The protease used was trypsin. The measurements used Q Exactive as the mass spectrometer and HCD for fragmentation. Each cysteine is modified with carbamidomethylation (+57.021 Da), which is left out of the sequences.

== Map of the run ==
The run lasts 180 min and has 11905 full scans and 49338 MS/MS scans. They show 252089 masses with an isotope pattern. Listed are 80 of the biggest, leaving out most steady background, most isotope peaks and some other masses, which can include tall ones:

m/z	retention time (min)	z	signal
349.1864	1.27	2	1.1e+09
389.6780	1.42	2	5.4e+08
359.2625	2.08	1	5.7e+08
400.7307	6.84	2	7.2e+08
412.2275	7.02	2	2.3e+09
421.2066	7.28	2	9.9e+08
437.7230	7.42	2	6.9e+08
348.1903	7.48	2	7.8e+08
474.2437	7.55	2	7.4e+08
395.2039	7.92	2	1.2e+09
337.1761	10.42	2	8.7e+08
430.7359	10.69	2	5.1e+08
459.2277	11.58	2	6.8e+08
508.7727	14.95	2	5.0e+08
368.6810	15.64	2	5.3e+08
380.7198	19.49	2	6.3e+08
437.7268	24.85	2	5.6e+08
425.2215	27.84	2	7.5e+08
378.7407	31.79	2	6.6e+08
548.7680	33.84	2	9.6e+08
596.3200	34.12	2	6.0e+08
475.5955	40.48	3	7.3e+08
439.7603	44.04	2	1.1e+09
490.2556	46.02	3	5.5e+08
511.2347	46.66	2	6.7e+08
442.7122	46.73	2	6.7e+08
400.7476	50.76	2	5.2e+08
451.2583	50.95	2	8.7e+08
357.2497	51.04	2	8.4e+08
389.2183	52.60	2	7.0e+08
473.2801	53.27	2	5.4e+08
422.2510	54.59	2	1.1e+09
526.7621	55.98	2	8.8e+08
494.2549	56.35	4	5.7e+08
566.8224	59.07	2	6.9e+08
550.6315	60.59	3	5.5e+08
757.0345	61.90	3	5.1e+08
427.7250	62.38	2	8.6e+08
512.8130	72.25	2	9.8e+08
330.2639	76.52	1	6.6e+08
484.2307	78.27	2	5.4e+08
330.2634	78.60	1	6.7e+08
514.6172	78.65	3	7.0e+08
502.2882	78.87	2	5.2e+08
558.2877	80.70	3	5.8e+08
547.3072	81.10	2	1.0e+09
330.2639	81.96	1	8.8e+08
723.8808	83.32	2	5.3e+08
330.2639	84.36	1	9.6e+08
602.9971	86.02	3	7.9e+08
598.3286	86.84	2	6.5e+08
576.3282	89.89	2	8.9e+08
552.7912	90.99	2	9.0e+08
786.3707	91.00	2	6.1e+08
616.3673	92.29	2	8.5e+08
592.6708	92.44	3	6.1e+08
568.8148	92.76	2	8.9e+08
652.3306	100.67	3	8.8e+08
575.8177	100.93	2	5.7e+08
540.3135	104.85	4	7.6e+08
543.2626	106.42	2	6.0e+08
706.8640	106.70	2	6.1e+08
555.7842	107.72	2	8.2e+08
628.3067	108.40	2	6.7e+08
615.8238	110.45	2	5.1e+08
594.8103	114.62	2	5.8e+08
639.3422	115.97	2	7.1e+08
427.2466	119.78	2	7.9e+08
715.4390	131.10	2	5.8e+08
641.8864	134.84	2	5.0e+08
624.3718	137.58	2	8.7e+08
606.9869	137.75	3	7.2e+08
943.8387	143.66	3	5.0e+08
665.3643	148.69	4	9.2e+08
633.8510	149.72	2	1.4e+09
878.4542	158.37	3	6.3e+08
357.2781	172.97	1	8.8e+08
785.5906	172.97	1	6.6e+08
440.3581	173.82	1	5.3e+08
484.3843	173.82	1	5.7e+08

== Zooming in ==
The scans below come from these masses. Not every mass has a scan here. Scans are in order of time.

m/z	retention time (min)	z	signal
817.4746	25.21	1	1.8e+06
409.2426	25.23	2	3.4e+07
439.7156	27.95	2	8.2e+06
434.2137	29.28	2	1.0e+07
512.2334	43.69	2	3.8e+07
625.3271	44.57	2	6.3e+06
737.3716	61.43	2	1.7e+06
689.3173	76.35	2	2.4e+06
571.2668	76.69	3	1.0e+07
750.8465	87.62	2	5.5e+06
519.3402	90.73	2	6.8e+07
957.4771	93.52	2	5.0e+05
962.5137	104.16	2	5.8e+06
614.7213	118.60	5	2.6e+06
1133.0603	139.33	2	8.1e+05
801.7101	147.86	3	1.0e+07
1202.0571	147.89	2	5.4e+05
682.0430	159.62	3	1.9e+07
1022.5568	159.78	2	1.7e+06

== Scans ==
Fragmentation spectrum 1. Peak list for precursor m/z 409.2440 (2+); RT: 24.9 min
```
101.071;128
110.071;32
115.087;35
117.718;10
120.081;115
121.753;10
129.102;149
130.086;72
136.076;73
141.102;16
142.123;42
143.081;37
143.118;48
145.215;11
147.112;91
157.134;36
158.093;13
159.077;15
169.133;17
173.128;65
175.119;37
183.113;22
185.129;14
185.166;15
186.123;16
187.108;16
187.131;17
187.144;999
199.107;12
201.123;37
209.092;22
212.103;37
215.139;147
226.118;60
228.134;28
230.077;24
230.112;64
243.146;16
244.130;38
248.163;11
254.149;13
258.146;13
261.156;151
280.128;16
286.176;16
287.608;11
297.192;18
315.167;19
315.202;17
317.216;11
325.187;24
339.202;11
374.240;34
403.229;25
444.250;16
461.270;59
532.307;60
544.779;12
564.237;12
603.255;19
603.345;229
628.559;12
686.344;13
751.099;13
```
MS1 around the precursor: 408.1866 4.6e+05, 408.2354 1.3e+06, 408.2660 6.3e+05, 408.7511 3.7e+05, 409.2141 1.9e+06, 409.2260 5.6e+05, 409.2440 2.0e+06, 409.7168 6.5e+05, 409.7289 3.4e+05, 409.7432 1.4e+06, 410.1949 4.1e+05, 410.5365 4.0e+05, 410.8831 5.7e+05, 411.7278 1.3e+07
Top candidate: TLAASLNK
Est. probability: 99%
Alternative assignments: nothing close
Assigned peaks: 147.11 y_1; 261.16 y_2; 374.24 y_3; 461.27 y_4; 532.31 y_5; 603.35 y_6; 215.14 b_2; 286.18 b_3; 444.25 b_5; 129.10 y_1-H2O; 130.09 y_1-NH3; 243.15 y_2-H2O; 244.13 y_2-NH3; 258.15 y_5-NH3(2+); 339.20 b_4-H2O; 187.14 a_2; 115.09 int AA-CO; 143.08 int AA; 157.13 int LA-CO; 159.08 int AS; 173.13 int SL-CO; 183.11 int SL-H2O; 185.13 int LA; 201.12 int SL; 212.10 int AAS-H2O; 228.13 int LN; 230.11 int AAS; 315.17 int SLN

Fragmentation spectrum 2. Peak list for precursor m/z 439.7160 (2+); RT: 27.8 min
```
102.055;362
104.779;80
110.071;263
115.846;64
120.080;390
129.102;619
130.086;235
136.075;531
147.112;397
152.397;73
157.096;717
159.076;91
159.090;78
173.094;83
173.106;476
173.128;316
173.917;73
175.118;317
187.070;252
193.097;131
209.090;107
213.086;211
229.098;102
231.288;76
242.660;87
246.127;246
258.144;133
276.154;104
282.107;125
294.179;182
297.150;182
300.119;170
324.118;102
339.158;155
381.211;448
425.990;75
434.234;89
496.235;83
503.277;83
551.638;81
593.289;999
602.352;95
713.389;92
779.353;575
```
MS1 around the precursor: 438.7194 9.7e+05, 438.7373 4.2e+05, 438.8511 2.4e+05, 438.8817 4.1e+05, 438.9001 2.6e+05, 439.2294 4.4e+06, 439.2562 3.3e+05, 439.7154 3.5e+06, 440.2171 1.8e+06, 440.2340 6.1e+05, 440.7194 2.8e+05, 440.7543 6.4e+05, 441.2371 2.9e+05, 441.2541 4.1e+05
Top candidate: VGEPDSFK
Est. probability: 99%
Alternative assignments: nothing close
Assigned peaks: 147.11 y_1; 294.18 y_2; 381.21 y_3; 496.24 y_4; 593.29 y_5; 297.15 y_5(2+); 779.35 y_7; 157.10 b_2; 130.09 y_1-NH3; 129.10 a_2; 258.14 a_3; 159.08 int GE-CO; 187.07 int GE; 213.09 int PD; 282.11 int PDS-H2O; 300.12 int PDS; 102.06 imm. E; 120.08 imm. F

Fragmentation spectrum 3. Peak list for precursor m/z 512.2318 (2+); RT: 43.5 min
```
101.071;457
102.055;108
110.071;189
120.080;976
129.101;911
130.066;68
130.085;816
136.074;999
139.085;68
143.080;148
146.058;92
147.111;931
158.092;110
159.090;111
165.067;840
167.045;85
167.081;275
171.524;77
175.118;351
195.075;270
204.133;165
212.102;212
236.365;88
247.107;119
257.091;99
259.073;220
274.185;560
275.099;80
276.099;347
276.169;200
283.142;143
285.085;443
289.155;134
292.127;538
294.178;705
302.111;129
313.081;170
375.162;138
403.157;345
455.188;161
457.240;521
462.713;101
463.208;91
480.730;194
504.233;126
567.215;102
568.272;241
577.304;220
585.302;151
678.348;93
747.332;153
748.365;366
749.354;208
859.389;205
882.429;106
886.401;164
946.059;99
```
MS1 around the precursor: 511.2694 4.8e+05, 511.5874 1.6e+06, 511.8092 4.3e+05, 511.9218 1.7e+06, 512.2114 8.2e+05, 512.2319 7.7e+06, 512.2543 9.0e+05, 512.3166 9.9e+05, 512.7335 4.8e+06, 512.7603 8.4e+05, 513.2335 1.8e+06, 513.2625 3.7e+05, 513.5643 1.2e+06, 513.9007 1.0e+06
Top candidate: M[Oxidation]QYQYFK
Est. probability: 99%
Alternative assignments: nothing close
Assigned peaks: 147.11 y_1; 294.18 y_2; 457.24 y_3; 585.30 y_4; 748.37 y_5; 276.10 b_2; 567.22 b_4; 129.10 y_1-H2O; 130.09 y_1-NH3; 276.17 y_2-H2O; 568.27 y_4-NH3; 859.39 y_6-NH3; 212.10 b_2-CH4SO; 259.07 b_2-NH3; 375.16 b_3-CH4SO; 292.13 int QY; 455.19 int YQY; 101.07 imm. Q; 120.08 imm. F; 136.07 imm. Y

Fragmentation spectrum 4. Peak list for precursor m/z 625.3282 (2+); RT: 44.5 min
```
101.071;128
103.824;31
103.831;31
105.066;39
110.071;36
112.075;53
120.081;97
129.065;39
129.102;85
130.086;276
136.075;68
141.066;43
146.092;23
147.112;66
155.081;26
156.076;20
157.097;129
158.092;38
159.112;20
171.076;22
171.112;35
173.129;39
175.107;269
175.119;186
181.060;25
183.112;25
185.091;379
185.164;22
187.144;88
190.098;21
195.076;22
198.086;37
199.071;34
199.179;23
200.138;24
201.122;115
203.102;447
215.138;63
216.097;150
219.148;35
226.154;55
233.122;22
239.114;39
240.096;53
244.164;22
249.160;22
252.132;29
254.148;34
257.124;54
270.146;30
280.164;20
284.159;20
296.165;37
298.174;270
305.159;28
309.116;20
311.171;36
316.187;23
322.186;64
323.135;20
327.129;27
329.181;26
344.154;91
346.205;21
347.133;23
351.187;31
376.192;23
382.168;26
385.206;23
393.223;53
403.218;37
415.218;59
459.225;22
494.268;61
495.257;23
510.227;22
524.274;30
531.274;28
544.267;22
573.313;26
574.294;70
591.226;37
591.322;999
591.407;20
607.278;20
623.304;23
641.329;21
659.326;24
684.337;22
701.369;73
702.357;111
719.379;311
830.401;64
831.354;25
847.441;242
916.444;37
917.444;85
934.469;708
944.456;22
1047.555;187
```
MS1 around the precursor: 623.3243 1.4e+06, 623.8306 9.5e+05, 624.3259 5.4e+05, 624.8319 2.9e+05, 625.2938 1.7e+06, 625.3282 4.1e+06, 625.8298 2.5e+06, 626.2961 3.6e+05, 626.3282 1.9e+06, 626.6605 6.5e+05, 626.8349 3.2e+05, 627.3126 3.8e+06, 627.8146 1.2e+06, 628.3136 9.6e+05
Top candidate: TTISQQPTAFR
Est. probability: 99%
Alternative assignments: nothing close
Assigned peaks: 175.12 y_1; 322.19 y_2; 393.22 y_3; 494.27 y_4; 591.32 y_5; 296.17 y_5(2+); 719.38 y_6; 847.44 y_7; 934.47 y_8; 1047.56 y_9; 524.27 y_9(2+); 203.10 b_2; 316.19 b_3; 403.22 b_4; 531.27 b_5; 659.33 b_6; 158.09 y_1-NH3; 305.16 y_2-NH3; 376.19 y_3-NH3; 573.31 y_5-H2O; 574.29 y_5-NH3; 701.37 y_6-H2O; 702.36 y_6-NH3; 351.19 y_6-H2O(2+); 830.40 y_7-NH3; 415.22 y_7-H2O(2+); 917.44 y_8-NH3; 459.23 y_8-NH3(2+); 185.09 b_2-H2O; 298.17 b_3-H2O; 385.21 b_4-H2O; 641.33 b_6-H2O; 175.11 a_2; 173.13 int IS-CO; 183.11 int IS-H2O; 187.14 int TI-CO; 198.09 int SQ-H2O; 201.12 int IS; 215.14 int TI; 216.10 int SQ; 252.13 int PTA-H2O; 257.12 int QQ; 270.15 int PTA; 311.17 int ISQ-H2O; 329.18 int ISQ; 344.15 int SQQ; 101.07 imm. Q; 120.08 imm. F

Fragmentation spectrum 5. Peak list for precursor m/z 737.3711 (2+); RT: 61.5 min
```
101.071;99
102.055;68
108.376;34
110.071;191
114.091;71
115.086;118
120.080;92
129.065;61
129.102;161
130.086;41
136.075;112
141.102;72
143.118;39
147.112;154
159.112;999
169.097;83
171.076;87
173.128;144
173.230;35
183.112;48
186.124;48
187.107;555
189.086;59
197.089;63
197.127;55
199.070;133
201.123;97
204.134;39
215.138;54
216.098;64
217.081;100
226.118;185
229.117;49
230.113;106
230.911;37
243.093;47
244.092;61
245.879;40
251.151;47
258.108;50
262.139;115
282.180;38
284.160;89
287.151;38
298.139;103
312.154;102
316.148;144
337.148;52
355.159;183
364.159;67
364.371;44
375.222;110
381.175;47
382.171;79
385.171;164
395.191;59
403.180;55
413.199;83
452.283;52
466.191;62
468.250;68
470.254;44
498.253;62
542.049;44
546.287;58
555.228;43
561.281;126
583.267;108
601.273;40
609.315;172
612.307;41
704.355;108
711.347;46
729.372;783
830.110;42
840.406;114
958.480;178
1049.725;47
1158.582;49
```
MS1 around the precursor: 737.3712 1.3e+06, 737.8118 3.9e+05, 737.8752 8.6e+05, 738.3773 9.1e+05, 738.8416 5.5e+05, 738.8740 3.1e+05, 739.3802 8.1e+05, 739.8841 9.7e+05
Top candidate: SVESLTQPAGEIDK
Est. probability: 99%
Alternative assignments: nothing close
Assigned peaks: 147.11 y_1; 262.14 y_2; 375.22 y_3; 561.28 y_5; 729.37 y_7; 958.48 y_9; 187.11 b_2; 316.15 b_3; 403.18 b_4; 129.10 y_1-H2O; 130.09 y_1-NH3; 840.41 y_8-NH3; 169.10 b_2-H2O; 298.14 b_3-H2O; 385.17 b_4-H2O; 498.25 b_5-H2O; 159.11 a_2; 129.07 int AG; 173.13 int SL-CO; 183.11 int SL-H2O; 189.09 int ES-CO; 197.13 int LT-H2O; 199.07 int ES-H2O; 201.12 int SL; 215.14 int LT; 217.08 int ES; 226.12 int QP; 229.12 int VE; 230.11 int TQ; 258.11 int AGE; 355.16 int PAGE; 583.27 int PAGEID; 101.07 imm. Q; 102.06 imm. E

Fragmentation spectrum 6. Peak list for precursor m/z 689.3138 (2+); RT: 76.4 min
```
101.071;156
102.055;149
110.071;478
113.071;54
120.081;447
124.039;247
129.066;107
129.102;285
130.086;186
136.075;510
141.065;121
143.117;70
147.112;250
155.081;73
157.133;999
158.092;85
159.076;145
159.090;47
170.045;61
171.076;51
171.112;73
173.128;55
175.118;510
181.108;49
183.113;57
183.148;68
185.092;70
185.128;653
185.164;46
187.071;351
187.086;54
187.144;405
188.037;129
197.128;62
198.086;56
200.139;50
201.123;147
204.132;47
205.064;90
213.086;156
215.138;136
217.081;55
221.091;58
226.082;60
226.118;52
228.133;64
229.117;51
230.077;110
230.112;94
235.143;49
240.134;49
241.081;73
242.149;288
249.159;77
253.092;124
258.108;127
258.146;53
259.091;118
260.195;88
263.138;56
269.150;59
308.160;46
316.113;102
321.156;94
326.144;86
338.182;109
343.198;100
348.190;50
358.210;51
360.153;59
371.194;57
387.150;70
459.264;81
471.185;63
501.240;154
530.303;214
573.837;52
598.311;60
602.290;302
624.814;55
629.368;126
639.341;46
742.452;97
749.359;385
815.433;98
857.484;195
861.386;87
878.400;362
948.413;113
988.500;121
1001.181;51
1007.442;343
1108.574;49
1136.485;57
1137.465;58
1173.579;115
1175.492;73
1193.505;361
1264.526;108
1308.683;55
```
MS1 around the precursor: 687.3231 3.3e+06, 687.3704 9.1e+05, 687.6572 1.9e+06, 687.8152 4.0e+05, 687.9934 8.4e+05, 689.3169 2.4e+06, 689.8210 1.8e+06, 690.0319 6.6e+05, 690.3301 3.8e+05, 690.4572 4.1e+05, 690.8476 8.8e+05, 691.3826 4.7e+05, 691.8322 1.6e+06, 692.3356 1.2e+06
Top candidate: LAGEEEFTYYR
Est. probability: 90%
Alternative assignments: nothing close
Assigned peaks: 175.12 y_1; 338.18 y_2; 501.24 y_3; 602.29 y_4; 749.36 y_5; 878.40 y_6; 1007.44 y_7; 1136.49 y_8; 1193.51 y_9; 185.13 b_2; 242.15 b_3; 371.19 b_4; 158.09 y_1-NH3; 321.16 y_2-NH3; 1175.49 y_9-H2O; 157.13 a_2; 343.20 a_4; 101.07 int AG-CO; 129.07 int AG; 159.08 int GE-CO; 187.07 int GE; 241.08 int EE-H2O; 258.11 int AGE; 259.09 int EE; 316.11 int GEE; 387.15 int AGEE; 102.06 imm. E; 120.08 imm. F; 136.08 imm. Y

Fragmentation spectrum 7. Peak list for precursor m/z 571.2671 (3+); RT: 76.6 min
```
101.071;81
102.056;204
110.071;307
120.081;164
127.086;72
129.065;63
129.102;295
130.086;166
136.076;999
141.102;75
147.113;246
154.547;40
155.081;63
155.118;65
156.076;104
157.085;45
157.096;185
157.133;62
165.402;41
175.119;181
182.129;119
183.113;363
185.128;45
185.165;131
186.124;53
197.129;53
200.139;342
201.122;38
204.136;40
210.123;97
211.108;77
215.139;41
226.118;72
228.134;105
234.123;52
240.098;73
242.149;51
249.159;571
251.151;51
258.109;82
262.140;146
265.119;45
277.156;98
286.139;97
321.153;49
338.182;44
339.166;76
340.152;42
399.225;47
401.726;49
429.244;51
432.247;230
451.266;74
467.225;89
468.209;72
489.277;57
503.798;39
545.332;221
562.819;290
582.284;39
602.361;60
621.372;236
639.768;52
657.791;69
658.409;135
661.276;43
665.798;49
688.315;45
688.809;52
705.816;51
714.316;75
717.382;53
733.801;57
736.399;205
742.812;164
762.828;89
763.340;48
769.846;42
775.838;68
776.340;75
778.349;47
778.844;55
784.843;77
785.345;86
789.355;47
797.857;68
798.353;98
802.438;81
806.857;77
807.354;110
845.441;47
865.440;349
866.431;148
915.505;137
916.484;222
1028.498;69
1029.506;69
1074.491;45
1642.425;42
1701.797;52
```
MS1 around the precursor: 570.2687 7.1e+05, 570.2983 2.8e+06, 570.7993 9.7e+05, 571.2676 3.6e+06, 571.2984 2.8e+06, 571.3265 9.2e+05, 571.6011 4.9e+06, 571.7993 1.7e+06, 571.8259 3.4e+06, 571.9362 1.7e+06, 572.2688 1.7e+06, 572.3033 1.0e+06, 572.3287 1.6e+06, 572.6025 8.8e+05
Top candidate: unknown

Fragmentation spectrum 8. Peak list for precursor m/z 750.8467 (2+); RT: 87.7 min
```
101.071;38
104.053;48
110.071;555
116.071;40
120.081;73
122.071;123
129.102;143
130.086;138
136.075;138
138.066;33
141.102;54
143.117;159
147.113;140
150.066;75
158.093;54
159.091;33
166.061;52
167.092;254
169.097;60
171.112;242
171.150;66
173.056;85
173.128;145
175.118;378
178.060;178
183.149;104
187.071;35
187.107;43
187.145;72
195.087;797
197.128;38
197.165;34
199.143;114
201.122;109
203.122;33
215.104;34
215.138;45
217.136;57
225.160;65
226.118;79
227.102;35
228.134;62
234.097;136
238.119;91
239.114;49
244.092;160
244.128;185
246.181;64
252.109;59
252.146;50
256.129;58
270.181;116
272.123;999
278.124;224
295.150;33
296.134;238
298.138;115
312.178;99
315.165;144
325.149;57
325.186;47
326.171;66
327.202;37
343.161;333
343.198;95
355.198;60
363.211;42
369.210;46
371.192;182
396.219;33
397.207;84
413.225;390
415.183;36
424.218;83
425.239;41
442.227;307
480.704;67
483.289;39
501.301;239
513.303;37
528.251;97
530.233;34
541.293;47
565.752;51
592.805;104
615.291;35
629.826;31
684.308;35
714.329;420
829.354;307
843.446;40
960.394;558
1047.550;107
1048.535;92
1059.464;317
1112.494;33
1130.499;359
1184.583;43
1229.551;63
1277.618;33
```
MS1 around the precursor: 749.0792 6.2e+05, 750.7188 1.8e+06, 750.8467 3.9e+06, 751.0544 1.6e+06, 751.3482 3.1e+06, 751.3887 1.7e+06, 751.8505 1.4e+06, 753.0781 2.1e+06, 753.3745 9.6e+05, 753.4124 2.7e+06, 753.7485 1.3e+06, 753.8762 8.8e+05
Top candidate: GDVVAVMDWDTHR
Est. probability: 99%
Alternative assignments: nothing close
Assigned peaks: 175.12 y_1; 312.18 y_2; 413.23 y_3; 528.25 y_4; 714.33 y_5; 829.35 y_6; 415.18 y_6(2+); 960.39 y_7; 480.70 y_7(2+); 1059.46 y_8; 530.23 y_8(2+); 1130.50 y_9; 565.75 y_9(2+); 1229.55 y_10; 615.29 y_10(2+); 173.06 b_2; 272.12 b_3; 371.19 b_4; 442.23 b_5; 541.29 b_6; 158.09 y_1-NH3; 295.15 y_2-NH3; 1112.49 y_9-H2O; 424.22 b_5-H2O; 244.13 a_3; 343.20 a_4; 513.30 a_6; 143.12 int VA-CO; 171.11 int VA; 171.15 int VV-CO; 187.11 int DV-CO; 199.14 int VV; 215.10 int DV; 239.11 int TH; 270.18 int VVA; 104.05 imm. M; 110.07 imm. H; 159.09 imm. W

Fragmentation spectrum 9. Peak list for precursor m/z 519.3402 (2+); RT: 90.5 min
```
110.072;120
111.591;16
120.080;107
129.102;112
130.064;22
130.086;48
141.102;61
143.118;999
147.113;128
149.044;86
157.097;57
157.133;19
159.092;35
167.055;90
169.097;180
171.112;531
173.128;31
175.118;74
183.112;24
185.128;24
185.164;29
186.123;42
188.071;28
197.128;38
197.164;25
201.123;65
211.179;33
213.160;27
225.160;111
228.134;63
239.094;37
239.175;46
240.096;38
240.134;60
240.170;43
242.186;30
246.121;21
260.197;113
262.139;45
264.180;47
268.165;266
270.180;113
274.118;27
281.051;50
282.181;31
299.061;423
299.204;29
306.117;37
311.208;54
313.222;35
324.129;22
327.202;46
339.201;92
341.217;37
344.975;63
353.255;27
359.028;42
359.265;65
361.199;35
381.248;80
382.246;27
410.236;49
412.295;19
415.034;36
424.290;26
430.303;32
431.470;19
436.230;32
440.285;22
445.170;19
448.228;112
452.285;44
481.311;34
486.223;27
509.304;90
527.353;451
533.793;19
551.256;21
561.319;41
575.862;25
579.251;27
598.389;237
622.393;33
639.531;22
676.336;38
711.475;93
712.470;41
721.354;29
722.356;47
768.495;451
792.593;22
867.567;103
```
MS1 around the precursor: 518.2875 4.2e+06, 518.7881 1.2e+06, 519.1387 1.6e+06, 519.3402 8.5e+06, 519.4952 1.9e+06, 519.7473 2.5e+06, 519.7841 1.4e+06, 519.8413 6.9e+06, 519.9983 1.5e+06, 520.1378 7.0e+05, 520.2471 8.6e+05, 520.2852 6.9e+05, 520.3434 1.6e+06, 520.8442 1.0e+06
Top candidate: GIVGLAPAVLK
Est. probability: 65%
Alternative assignments: GIVGLAPAVIK - 35%
I/L variants: identical fragment masses.
Assigned peaks, taking the likeliest candidate: 147.11 y_1; 260.20 y_2; 359.27 y_3; 430.30 y_4; 527.35 y_5; 264.18 y_5(2+); 598.39 y_6; 711.48 y_7; 768.50 y_8; 867.57 y_9; 171.11 b_2; 270.18 b_3; 327.20 b_4; 440.29 b_5; 129.10 y_1-H2O; 130.09 y_1-NH3; 143.12 a_2; 242.19 a_3; 299.20 a_4; 141.10 int AP-CO; 157.10 int VG; 157.13 int LA-CO; 169.10 int AP; 185.13 int LA; 185.16 int IV-CO; 213.16 int IV; 240.13 int APA; 268.17 int PAV; 282.18 int LAP; 339.20 int GLAP; 341.22 int VGLA; 381.25 int PAVL

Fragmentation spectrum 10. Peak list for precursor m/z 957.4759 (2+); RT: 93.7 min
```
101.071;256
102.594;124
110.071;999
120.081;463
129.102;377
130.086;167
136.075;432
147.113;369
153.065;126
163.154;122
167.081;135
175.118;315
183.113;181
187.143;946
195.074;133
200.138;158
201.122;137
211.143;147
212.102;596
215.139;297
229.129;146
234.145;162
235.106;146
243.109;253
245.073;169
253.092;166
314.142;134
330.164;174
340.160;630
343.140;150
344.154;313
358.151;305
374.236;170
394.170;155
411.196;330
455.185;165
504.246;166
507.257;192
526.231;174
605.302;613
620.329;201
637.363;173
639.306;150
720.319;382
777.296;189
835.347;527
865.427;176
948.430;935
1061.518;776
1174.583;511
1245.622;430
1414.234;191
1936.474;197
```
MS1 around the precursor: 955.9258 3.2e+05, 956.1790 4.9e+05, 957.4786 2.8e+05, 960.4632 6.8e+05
Top candidate: TIDPNQALILDDTTNNR
Est. probability: 99%
Alternative assignments: nothing close
Assigned peaks: 175.12 y_1; 504.25 y_4; 605.30 y_5; 720.32 y_6; 835.35 y_7; 948.43 y_8; 1061.52 y_9; 1174.58 y_10; 1245.62 y_11; 215.14 b_2; 330.16 b_3; 187.14 a_2; 314.14 int NQA; 340.16 int PNQ; 411.20 int PNQA; 455.19 int DPNQ; 637.36 int PNQALI; 101.07 imm. Q

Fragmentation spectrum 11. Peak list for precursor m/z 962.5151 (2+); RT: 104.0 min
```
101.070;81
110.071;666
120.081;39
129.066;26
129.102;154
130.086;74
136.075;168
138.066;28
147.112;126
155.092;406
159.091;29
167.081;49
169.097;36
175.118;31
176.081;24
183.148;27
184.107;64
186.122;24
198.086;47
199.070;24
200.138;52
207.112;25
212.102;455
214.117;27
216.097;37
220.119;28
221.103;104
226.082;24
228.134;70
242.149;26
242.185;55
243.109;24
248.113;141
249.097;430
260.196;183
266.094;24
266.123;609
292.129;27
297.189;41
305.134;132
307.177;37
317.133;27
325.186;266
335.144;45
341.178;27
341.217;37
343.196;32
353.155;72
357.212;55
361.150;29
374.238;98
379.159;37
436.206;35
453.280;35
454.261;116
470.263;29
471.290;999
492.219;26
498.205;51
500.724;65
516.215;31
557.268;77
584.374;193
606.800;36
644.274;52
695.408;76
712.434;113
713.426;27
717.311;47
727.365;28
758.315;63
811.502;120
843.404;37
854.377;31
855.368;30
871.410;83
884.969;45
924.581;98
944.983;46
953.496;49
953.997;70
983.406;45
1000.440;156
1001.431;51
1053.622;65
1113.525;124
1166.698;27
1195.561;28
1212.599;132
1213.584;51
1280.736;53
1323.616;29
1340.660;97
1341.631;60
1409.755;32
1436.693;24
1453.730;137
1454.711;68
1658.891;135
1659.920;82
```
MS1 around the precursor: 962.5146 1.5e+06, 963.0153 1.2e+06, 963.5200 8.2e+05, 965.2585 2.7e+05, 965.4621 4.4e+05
Top candidate: HQSYQNLELVQLPNLK
Est. probability: 99%
Alternative assignments: nothing close
Assigned peaks: 147.11 y_1; 260.20 y_2; 374.24 y_3; 471.29 y_4; 584.37 y_5; 712.43 y_6; 811.50 y_7; 924.58 y_8; 1053.62 y_9; 1166.70 y_10; 1280.74 y_11; 1658.89 y_14; 266.12 b_2; 353.16 b_3; 516.22 b_4; 644.27 b_5; 758.32 b_6; 871.41 b_7; 1000.44 b_8; 500.72 b_8(2+); 1113.53 b_9; 557.27 b_9(2+); 1212.60 b_10; 606.80 b_10(2+); 1340.66 b_11; 1453.73 b_12; 727.37 b_12(2+); 129.10 y_1-H2O; 130.09 y_1-NH3; 242.19 y_2-H2O; 357.21 y_3-NH3; 453.28 y_4-H2O; 454.26 y_4-NH3; 695.41 y_6-NH3; 884.97 y_15-H2O(2+); 248.11 b_2-H2O; 249.10 b_2-NH3; 335.14 b_3-H2O; 498.21 b_4-H2O; 854.38 b_7-NH3; 983.41 b_8-NH3; 492.22 b_8-NH3(2+); 1195.56 b_10-NH3; 1323.62 b_11-NH3; 1436.69 b_12-NH3; 843.40 a_7; 953.50 precursor-H2O(2+); 954.00 precursor-NH3(2+); 184.11 int PN-CO; 198.09 int QS-H2O; 200.14 int NL-CO; 212.10 int PN; 216.10 int QS; 228.13 int NL; 242.15 int QL; 243.11 int QN; 292.13 int YQ; 325.19 int LPN; 341.22 int LVQ; 361.15 int QSY-H2O; 379.16 int QSY; 101.07 imm. Q; 110.07 imm. H; 136.08 imm. Y

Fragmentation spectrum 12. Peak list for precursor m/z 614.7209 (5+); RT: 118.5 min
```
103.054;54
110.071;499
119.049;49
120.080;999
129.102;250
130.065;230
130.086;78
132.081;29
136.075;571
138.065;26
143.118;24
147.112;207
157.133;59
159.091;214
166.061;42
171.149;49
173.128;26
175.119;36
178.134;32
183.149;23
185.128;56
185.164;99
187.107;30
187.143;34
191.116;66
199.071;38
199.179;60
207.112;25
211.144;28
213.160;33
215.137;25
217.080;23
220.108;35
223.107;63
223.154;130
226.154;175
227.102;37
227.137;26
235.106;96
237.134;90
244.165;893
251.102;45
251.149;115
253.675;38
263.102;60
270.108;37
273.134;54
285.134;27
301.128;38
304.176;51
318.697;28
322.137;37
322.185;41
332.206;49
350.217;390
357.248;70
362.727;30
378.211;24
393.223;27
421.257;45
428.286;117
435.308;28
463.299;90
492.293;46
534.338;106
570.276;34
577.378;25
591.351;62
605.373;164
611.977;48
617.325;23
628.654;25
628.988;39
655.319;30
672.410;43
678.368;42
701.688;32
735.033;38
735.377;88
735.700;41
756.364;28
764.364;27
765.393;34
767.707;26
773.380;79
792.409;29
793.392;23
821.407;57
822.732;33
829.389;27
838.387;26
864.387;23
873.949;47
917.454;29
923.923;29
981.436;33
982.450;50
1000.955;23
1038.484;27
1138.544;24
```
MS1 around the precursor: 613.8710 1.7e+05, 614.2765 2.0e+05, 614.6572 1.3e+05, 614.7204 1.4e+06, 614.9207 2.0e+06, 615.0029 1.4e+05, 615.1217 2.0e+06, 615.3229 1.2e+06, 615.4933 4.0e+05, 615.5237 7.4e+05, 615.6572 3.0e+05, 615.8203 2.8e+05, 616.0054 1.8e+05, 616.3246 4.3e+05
Top candidate: LVHIAAFDTAFHYHRPEIWSSYALPK
Est. probability: 99%
Alternative assignments: nothing close
Assigned peaks: 147.11 y_1; 244.17 y_2; 357.25 y_3; 428.29 y_4; 591.35 y_5; 873.95 y_14(2+); 628.65 y_15(3+); 735.03 y_18(3+); 773.38 y_19(3+); 213.16 b_2; 350.22 b_3; 463.30 b_4; 534.34 b_5; 605.37 b_6; 129.10 y_1-H2O; 130.09 y_1-NH3; 226.15 y_2-H2O; 227.14 y_2-NH3; 332.21 b_3-H2O; 185.16 a_2; 435.31 a_4; 577.38 a_6; 157.13 int IA-CO; 183.15 int LP-CO; 185.13 int IA; 199.07 int DT-H2O; 207.11 int YA-CO; 211.14 int LP; 217.08 int DT; 223.11 int SY-CO; 223.15 int HI-CO; 227.10 int PE; 235.11 int YA; 237.13 int VH; 251.10 int SY; 251.15 int HI; 263.10 int FD; 273.13 int HY-CO; 285.13 int FH; 301.13 int HY; 322.14 int SYA; 322.19 int HIA; 393.22 int HIAA; 421.26 int VHIA; 110.07 imm. H; 120.08 imm. F; 136.08 imm. Y; 159.09 imm. W; 628.99 y_15(3+) isotope

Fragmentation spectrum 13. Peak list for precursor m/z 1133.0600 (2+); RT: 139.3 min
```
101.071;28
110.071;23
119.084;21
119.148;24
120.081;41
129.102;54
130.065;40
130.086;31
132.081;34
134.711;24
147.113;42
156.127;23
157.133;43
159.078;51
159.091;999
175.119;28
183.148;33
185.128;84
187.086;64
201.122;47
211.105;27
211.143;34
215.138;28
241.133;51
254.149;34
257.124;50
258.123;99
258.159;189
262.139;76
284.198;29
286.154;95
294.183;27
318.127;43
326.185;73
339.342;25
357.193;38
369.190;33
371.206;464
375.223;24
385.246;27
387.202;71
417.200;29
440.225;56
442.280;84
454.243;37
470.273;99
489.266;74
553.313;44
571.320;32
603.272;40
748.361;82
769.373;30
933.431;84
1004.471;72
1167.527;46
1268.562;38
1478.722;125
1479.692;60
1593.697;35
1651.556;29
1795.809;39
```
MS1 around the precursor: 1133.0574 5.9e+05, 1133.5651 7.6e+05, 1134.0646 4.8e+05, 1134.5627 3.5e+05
Top candidate: LAWVTTDPLTYAGQMQNIDK
Est. probability: 99%
Alternative assignments: nothing close
Assigned peaks: 147.11 y_1; 262.14 y_2; 375.22 y_3; 489.27 y_4; 748.36 y_6; 933.43 y_8; 1004.47 y_9; 1167.53 y_10; 1268.56 y_11; 1478.72 y_13; 1795.81 y_16; 185.13 b_2; 371.21 b_3; 470.27 b_4; 571.32 b_5; 129.10 y_1-H2O; 130.09 y_1-NH3; 553.31 b_5-H2O; 769.37 b_7-H2O; 157.13 a_2; 442.28 a_4; 183.15 int PL-CO; 201.12 int VT; 211.14 int PL; 215.14 int LT; 257.12 int AGQ; 258.12 int AW; 258.16 int WV-CO; 286.15 int WV; 318.13 int TTD; 357.19 int AWV; 369.19 int WVT-H2O; 387.20 int WVT; 101.07 imm. Q; 159.09 imm. W

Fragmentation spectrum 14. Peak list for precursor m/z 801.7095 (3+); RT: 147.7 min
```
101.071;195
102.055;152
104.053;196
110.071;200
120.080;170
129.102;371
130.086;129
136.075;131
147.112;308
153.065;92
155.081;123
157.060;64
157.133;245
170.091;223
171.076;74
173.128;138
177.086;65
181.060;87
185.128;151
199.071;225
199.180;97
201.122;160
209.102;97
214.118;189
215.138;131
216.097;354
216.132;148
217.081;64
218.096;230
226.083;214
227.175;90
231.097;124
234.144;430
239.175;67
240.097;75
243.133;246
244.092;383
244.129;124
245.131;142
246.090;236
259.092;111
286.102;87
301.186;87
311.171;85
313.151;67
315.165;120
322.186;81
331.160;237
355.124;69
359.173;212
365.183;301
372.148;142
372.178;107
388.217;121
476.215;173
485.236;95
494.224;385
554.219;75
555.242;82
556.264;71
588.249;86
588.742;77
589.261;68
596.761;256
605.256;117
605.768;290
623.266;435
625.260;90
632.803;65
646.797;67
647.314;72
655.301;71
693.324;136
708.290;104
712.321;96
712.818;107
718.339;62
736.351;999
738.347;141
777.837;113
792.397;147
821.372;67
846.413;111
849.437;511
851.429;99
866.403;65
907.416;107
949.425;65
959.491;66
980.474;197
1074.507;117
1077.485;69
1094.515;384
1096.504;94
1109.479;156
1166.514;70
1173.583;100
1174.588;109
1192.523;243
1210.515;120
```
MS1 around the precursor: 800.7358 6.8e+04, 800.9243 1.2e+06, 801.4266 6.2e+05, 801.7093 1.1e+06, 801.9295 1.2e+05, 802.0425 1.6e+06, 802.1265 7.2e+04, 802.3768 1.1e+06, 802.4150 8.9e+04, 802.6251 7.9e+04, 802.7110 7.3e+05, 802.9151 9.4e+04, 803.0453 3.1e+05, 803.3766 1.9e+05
Top candidate: NEQLAHVDSDTVNMILEEMSK
Est. probability: 99%
Alternative assignments: nothing close
Assigned peaks: 147.11 y_1; 234.14 y_2; 365.18 y_3; 494.22 y_4; 623.27 y_5; 736.35 y_6; 849.44 y_7; 980.47 y_8; 1094.52 y_9; 244.09 b_2; 372.15 b_3; 485.24 b_4; 556.26 b_5; 693.32 b_6; 792.40 b_7; 907.42 b_8; 1109.48 b_10; 555.24 b_10(2+); 1210.52 b_11; 605.77 b_11(2+); 655.30 b_12(2+); 712.32 b_13(2+); 777.84 b_14(2+); 129.10 y_1-H2O; 130.09 y_1-NH3; 216.13 y_2-H2O; 476.22 y_4-H2O; 605.26 y_5-H2O; 718.34 y_6-H2O; 1077.49 y_9-NH3; 226.08 b_2-H2O; 355.12 b_3-NH3; 1192.52 b_11-H2O; 596.76 b_11-H2O(2+); 646.80 b_12-NH3(2+); 216.10 a_2; 157.13 int LA-CO; 173.13 int TV-CO; 185.13 int LA; 199.07 int DT-H2O; 199.18 int IL-CO; 201.12 int TV; 209.10 int AH; 214.12 int VN; 215.14 int LE-CO; 217.08 int DT; 218.10 int NM-CO; 227.18 int IL; 231.10 int EE-CO; 243.13 int LE; 245.13 int MI; 246.09 int NM; 259.09 int EE; 315.17 int TVN; 322.19 int LAH; 359.17 int NMI; 101.07 imm. Q; 102.06 imm. E; 104.05 imm. M; 110.07 imm. H; 712.82 b_13(2+) isotope

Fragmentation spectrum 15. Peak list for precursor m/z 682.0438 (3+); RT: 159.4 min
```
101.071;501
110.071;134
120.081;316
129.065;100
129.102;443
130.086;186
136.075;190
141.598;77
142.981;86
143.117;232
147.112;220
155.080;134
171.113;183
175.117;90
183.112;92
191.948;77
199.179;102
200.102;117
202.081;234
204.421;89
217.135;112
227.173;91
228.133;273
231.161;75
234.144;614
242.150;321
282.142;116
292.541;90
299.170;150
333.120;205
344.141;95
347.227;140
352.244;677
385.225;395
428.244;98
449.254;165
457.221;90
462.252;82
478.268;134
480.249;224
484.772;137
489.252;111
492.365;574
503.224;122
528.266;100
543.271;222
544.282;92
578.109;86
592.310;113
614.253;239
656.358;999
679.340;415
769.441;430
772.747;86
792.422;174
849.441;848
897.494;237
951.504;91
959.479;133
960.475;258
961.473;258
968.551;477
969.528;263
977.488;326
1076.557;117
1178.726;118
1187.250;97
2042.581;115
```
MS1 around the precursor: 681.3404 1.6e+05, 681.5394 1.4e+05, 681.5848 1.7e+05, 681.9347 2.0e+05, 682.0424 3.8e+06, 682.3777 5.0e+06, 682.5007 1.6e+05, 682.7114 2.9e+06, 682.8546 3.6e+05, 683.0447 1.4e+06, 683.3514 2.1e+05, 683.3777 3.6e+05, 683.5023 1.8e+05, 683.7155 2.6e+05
Top candidate: KADEVLLQAVQGISNMISK
Est. probability: 99%
Alternative assignments: nothing close
Assigned peaks: 147.11 y_1; 234.14 y_2; 347.23 y_3; 478.27 y_4; 592.31 y_5; 679.34 y_6; 792.42 y_7; 849.44 y_8; 489.25 y_9(2+); 1076.56 y_10; 543.27 b_5; 656.36 b_6; 769.44 b_7; 385.23 b_7(2+); 897.49 b_8; 449.25 b_8(2+); 484.77 b_9(2+); 129.10 y_1-H2O; 130.09 y_1-NH3; 960.48 y_9-NH3; 480.25 y_9-H2O(2+); 183.11 b_2-NH3; 951.50 b_9-NH3; 143.12 int AV-CO; 171.11 int AV; 199.18 int LL-CO; 200.10 int QA; 202.08 int SN; 227.17 int LL; 228.13 int VQ; 242.15 int LQ; 299.17 int QAV; 333.12 int SNM; 344.14 int DEV; 101.07 imm. Q; 961.47 y_9-NH3 isotope

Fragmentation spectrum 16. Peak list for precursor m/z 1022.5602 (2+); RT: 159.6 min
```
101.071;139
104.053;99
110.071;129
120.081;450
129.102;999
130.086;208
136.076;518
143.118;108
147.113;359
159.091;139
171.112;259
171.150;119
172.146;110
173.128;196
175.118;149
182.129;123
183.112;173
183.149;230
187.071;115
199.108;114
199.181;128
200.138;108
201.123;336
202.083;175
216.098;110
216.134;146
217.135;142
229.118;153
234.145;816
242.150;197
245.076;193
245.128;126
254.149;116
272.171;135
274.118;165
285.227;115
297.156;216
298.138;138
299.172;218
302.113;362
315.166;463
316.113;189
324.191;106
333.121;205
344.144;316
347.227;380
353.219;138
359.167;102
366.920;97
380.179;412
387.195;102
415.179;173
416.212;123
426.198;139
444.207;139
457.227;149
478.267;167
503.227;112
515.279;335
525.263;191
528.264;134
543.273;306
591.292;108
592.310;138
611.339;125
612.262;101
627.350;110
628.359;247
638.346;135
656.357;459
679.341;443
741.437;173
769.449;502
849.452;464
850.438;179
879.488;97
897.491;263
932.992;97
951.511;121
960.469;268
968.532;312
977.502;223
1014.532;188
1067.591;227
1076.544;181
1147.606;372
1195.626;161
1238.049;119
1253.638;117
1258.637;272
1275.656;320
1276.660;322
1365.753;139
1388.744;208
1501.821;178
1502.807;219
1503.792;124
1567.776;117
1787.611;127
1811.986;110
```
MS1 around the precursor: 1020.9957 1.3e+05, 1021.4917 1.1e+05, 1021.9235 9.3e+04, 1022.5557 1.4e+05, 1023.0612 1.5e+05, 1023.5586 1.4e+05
The same neutral mass as scan 15, at another charge and at about the same time. Shared peaks include that scan's b_8, y_1, y_2, y_3, y_4, y_5, y_6 and y_8.
Top candidate: KADEVLLQAVQGISNMISK
Est. probability: 99%
Alternative assignments: nothing close
Assigned peaks: 147.11 y_1; 234.15 y_2; 347.23 y_3; 478.27 y_4; 592.31 y_5; 679.34 y_6; 849.45 y_8; 977.50 y_9; 1147.61 y_11; 1275.66 y_12; 638.35 y_12(2+); 1388.74 y_13; 1501.82 y_14; 200.14 b_2; 315.17 b_3; 444.21 b_4; 543.27 b_5; 656.36 b_6; 769.45 b_7; 897.49 b_8; 968.53 b_9; 1067.59 b_10; 1365.75 b_13; 129.10 y_1-H2O; 130.09 y_1-NH3; 216.13 y_2-H2O; 960.47 y_9-NH3; 1258.64 y_12-NH3; 182.13 b_2-H2O; 183.11 b_2-NH3; 297.16 b_3-H2O; 298.14 b_3-NH3; 426.20 b_4-H2O; 525.26 b_5-H2O; 879.49 b_8-H2O; 951.51 b_9-NH3; 172.15 a_2; 416.21 a_4; 515.28 a_5; 628.36 a_6; 143.12 int AV-CO; 171.11 int AV; 173.13 int IS-CO; 187.07 int AD; 201.12 int IS; 202.08 int SN; 217.14 int MI-CO; 229.12 int EV; 242.15 int LQ; 245.08 int DE; 245.13 int MI; 316.11 int ADE; 333.12 int SNM; 344.14 int DEV; 415.18 int ADEV; 457.23 int DEVL; 101.07 imm. Q; 104.05 imm. M; 1276.66 y_12 isotope

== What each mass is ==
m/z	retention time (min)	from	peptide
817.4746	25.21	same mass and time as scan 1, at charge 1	TLAASLNK
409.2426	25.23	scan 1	TLAASLNK
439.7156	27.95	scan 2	VGEPDSFK
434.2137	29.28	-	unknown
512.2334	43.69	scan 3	M[Oxidation]QYQYFK
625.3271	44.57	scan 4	TTISQQPTAFR
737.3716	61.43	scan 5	SVESLTQPAGEIDK
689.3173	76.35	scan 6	LAGEEEFTYYR
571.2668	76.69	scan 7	unknown
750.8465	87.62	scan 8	GDVVAVMDWDTHR
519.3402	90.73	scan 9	GIVGLAPAVLK (I or L uncertain)
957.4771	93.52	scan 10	TIDPNQALILDDTTNNR
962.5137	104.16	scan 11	HQSYQNLELVQLPNLK
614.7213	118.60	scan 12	LVHIAAFDTAFHYHRPEIWSSYALPK
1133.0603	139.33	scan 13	LAWVTTDPLTYAGQMQNIDK
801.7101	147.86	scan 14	NEQLAHVDSDTVNMILEEMSK
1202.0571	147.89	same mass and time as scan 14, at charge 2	NEQLAHVDSDTVNMILEEMSK
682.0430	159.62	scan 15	KADEVLLQAVQGISNMISK
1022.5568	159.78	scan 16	KADEVLLQAVQGISNMISK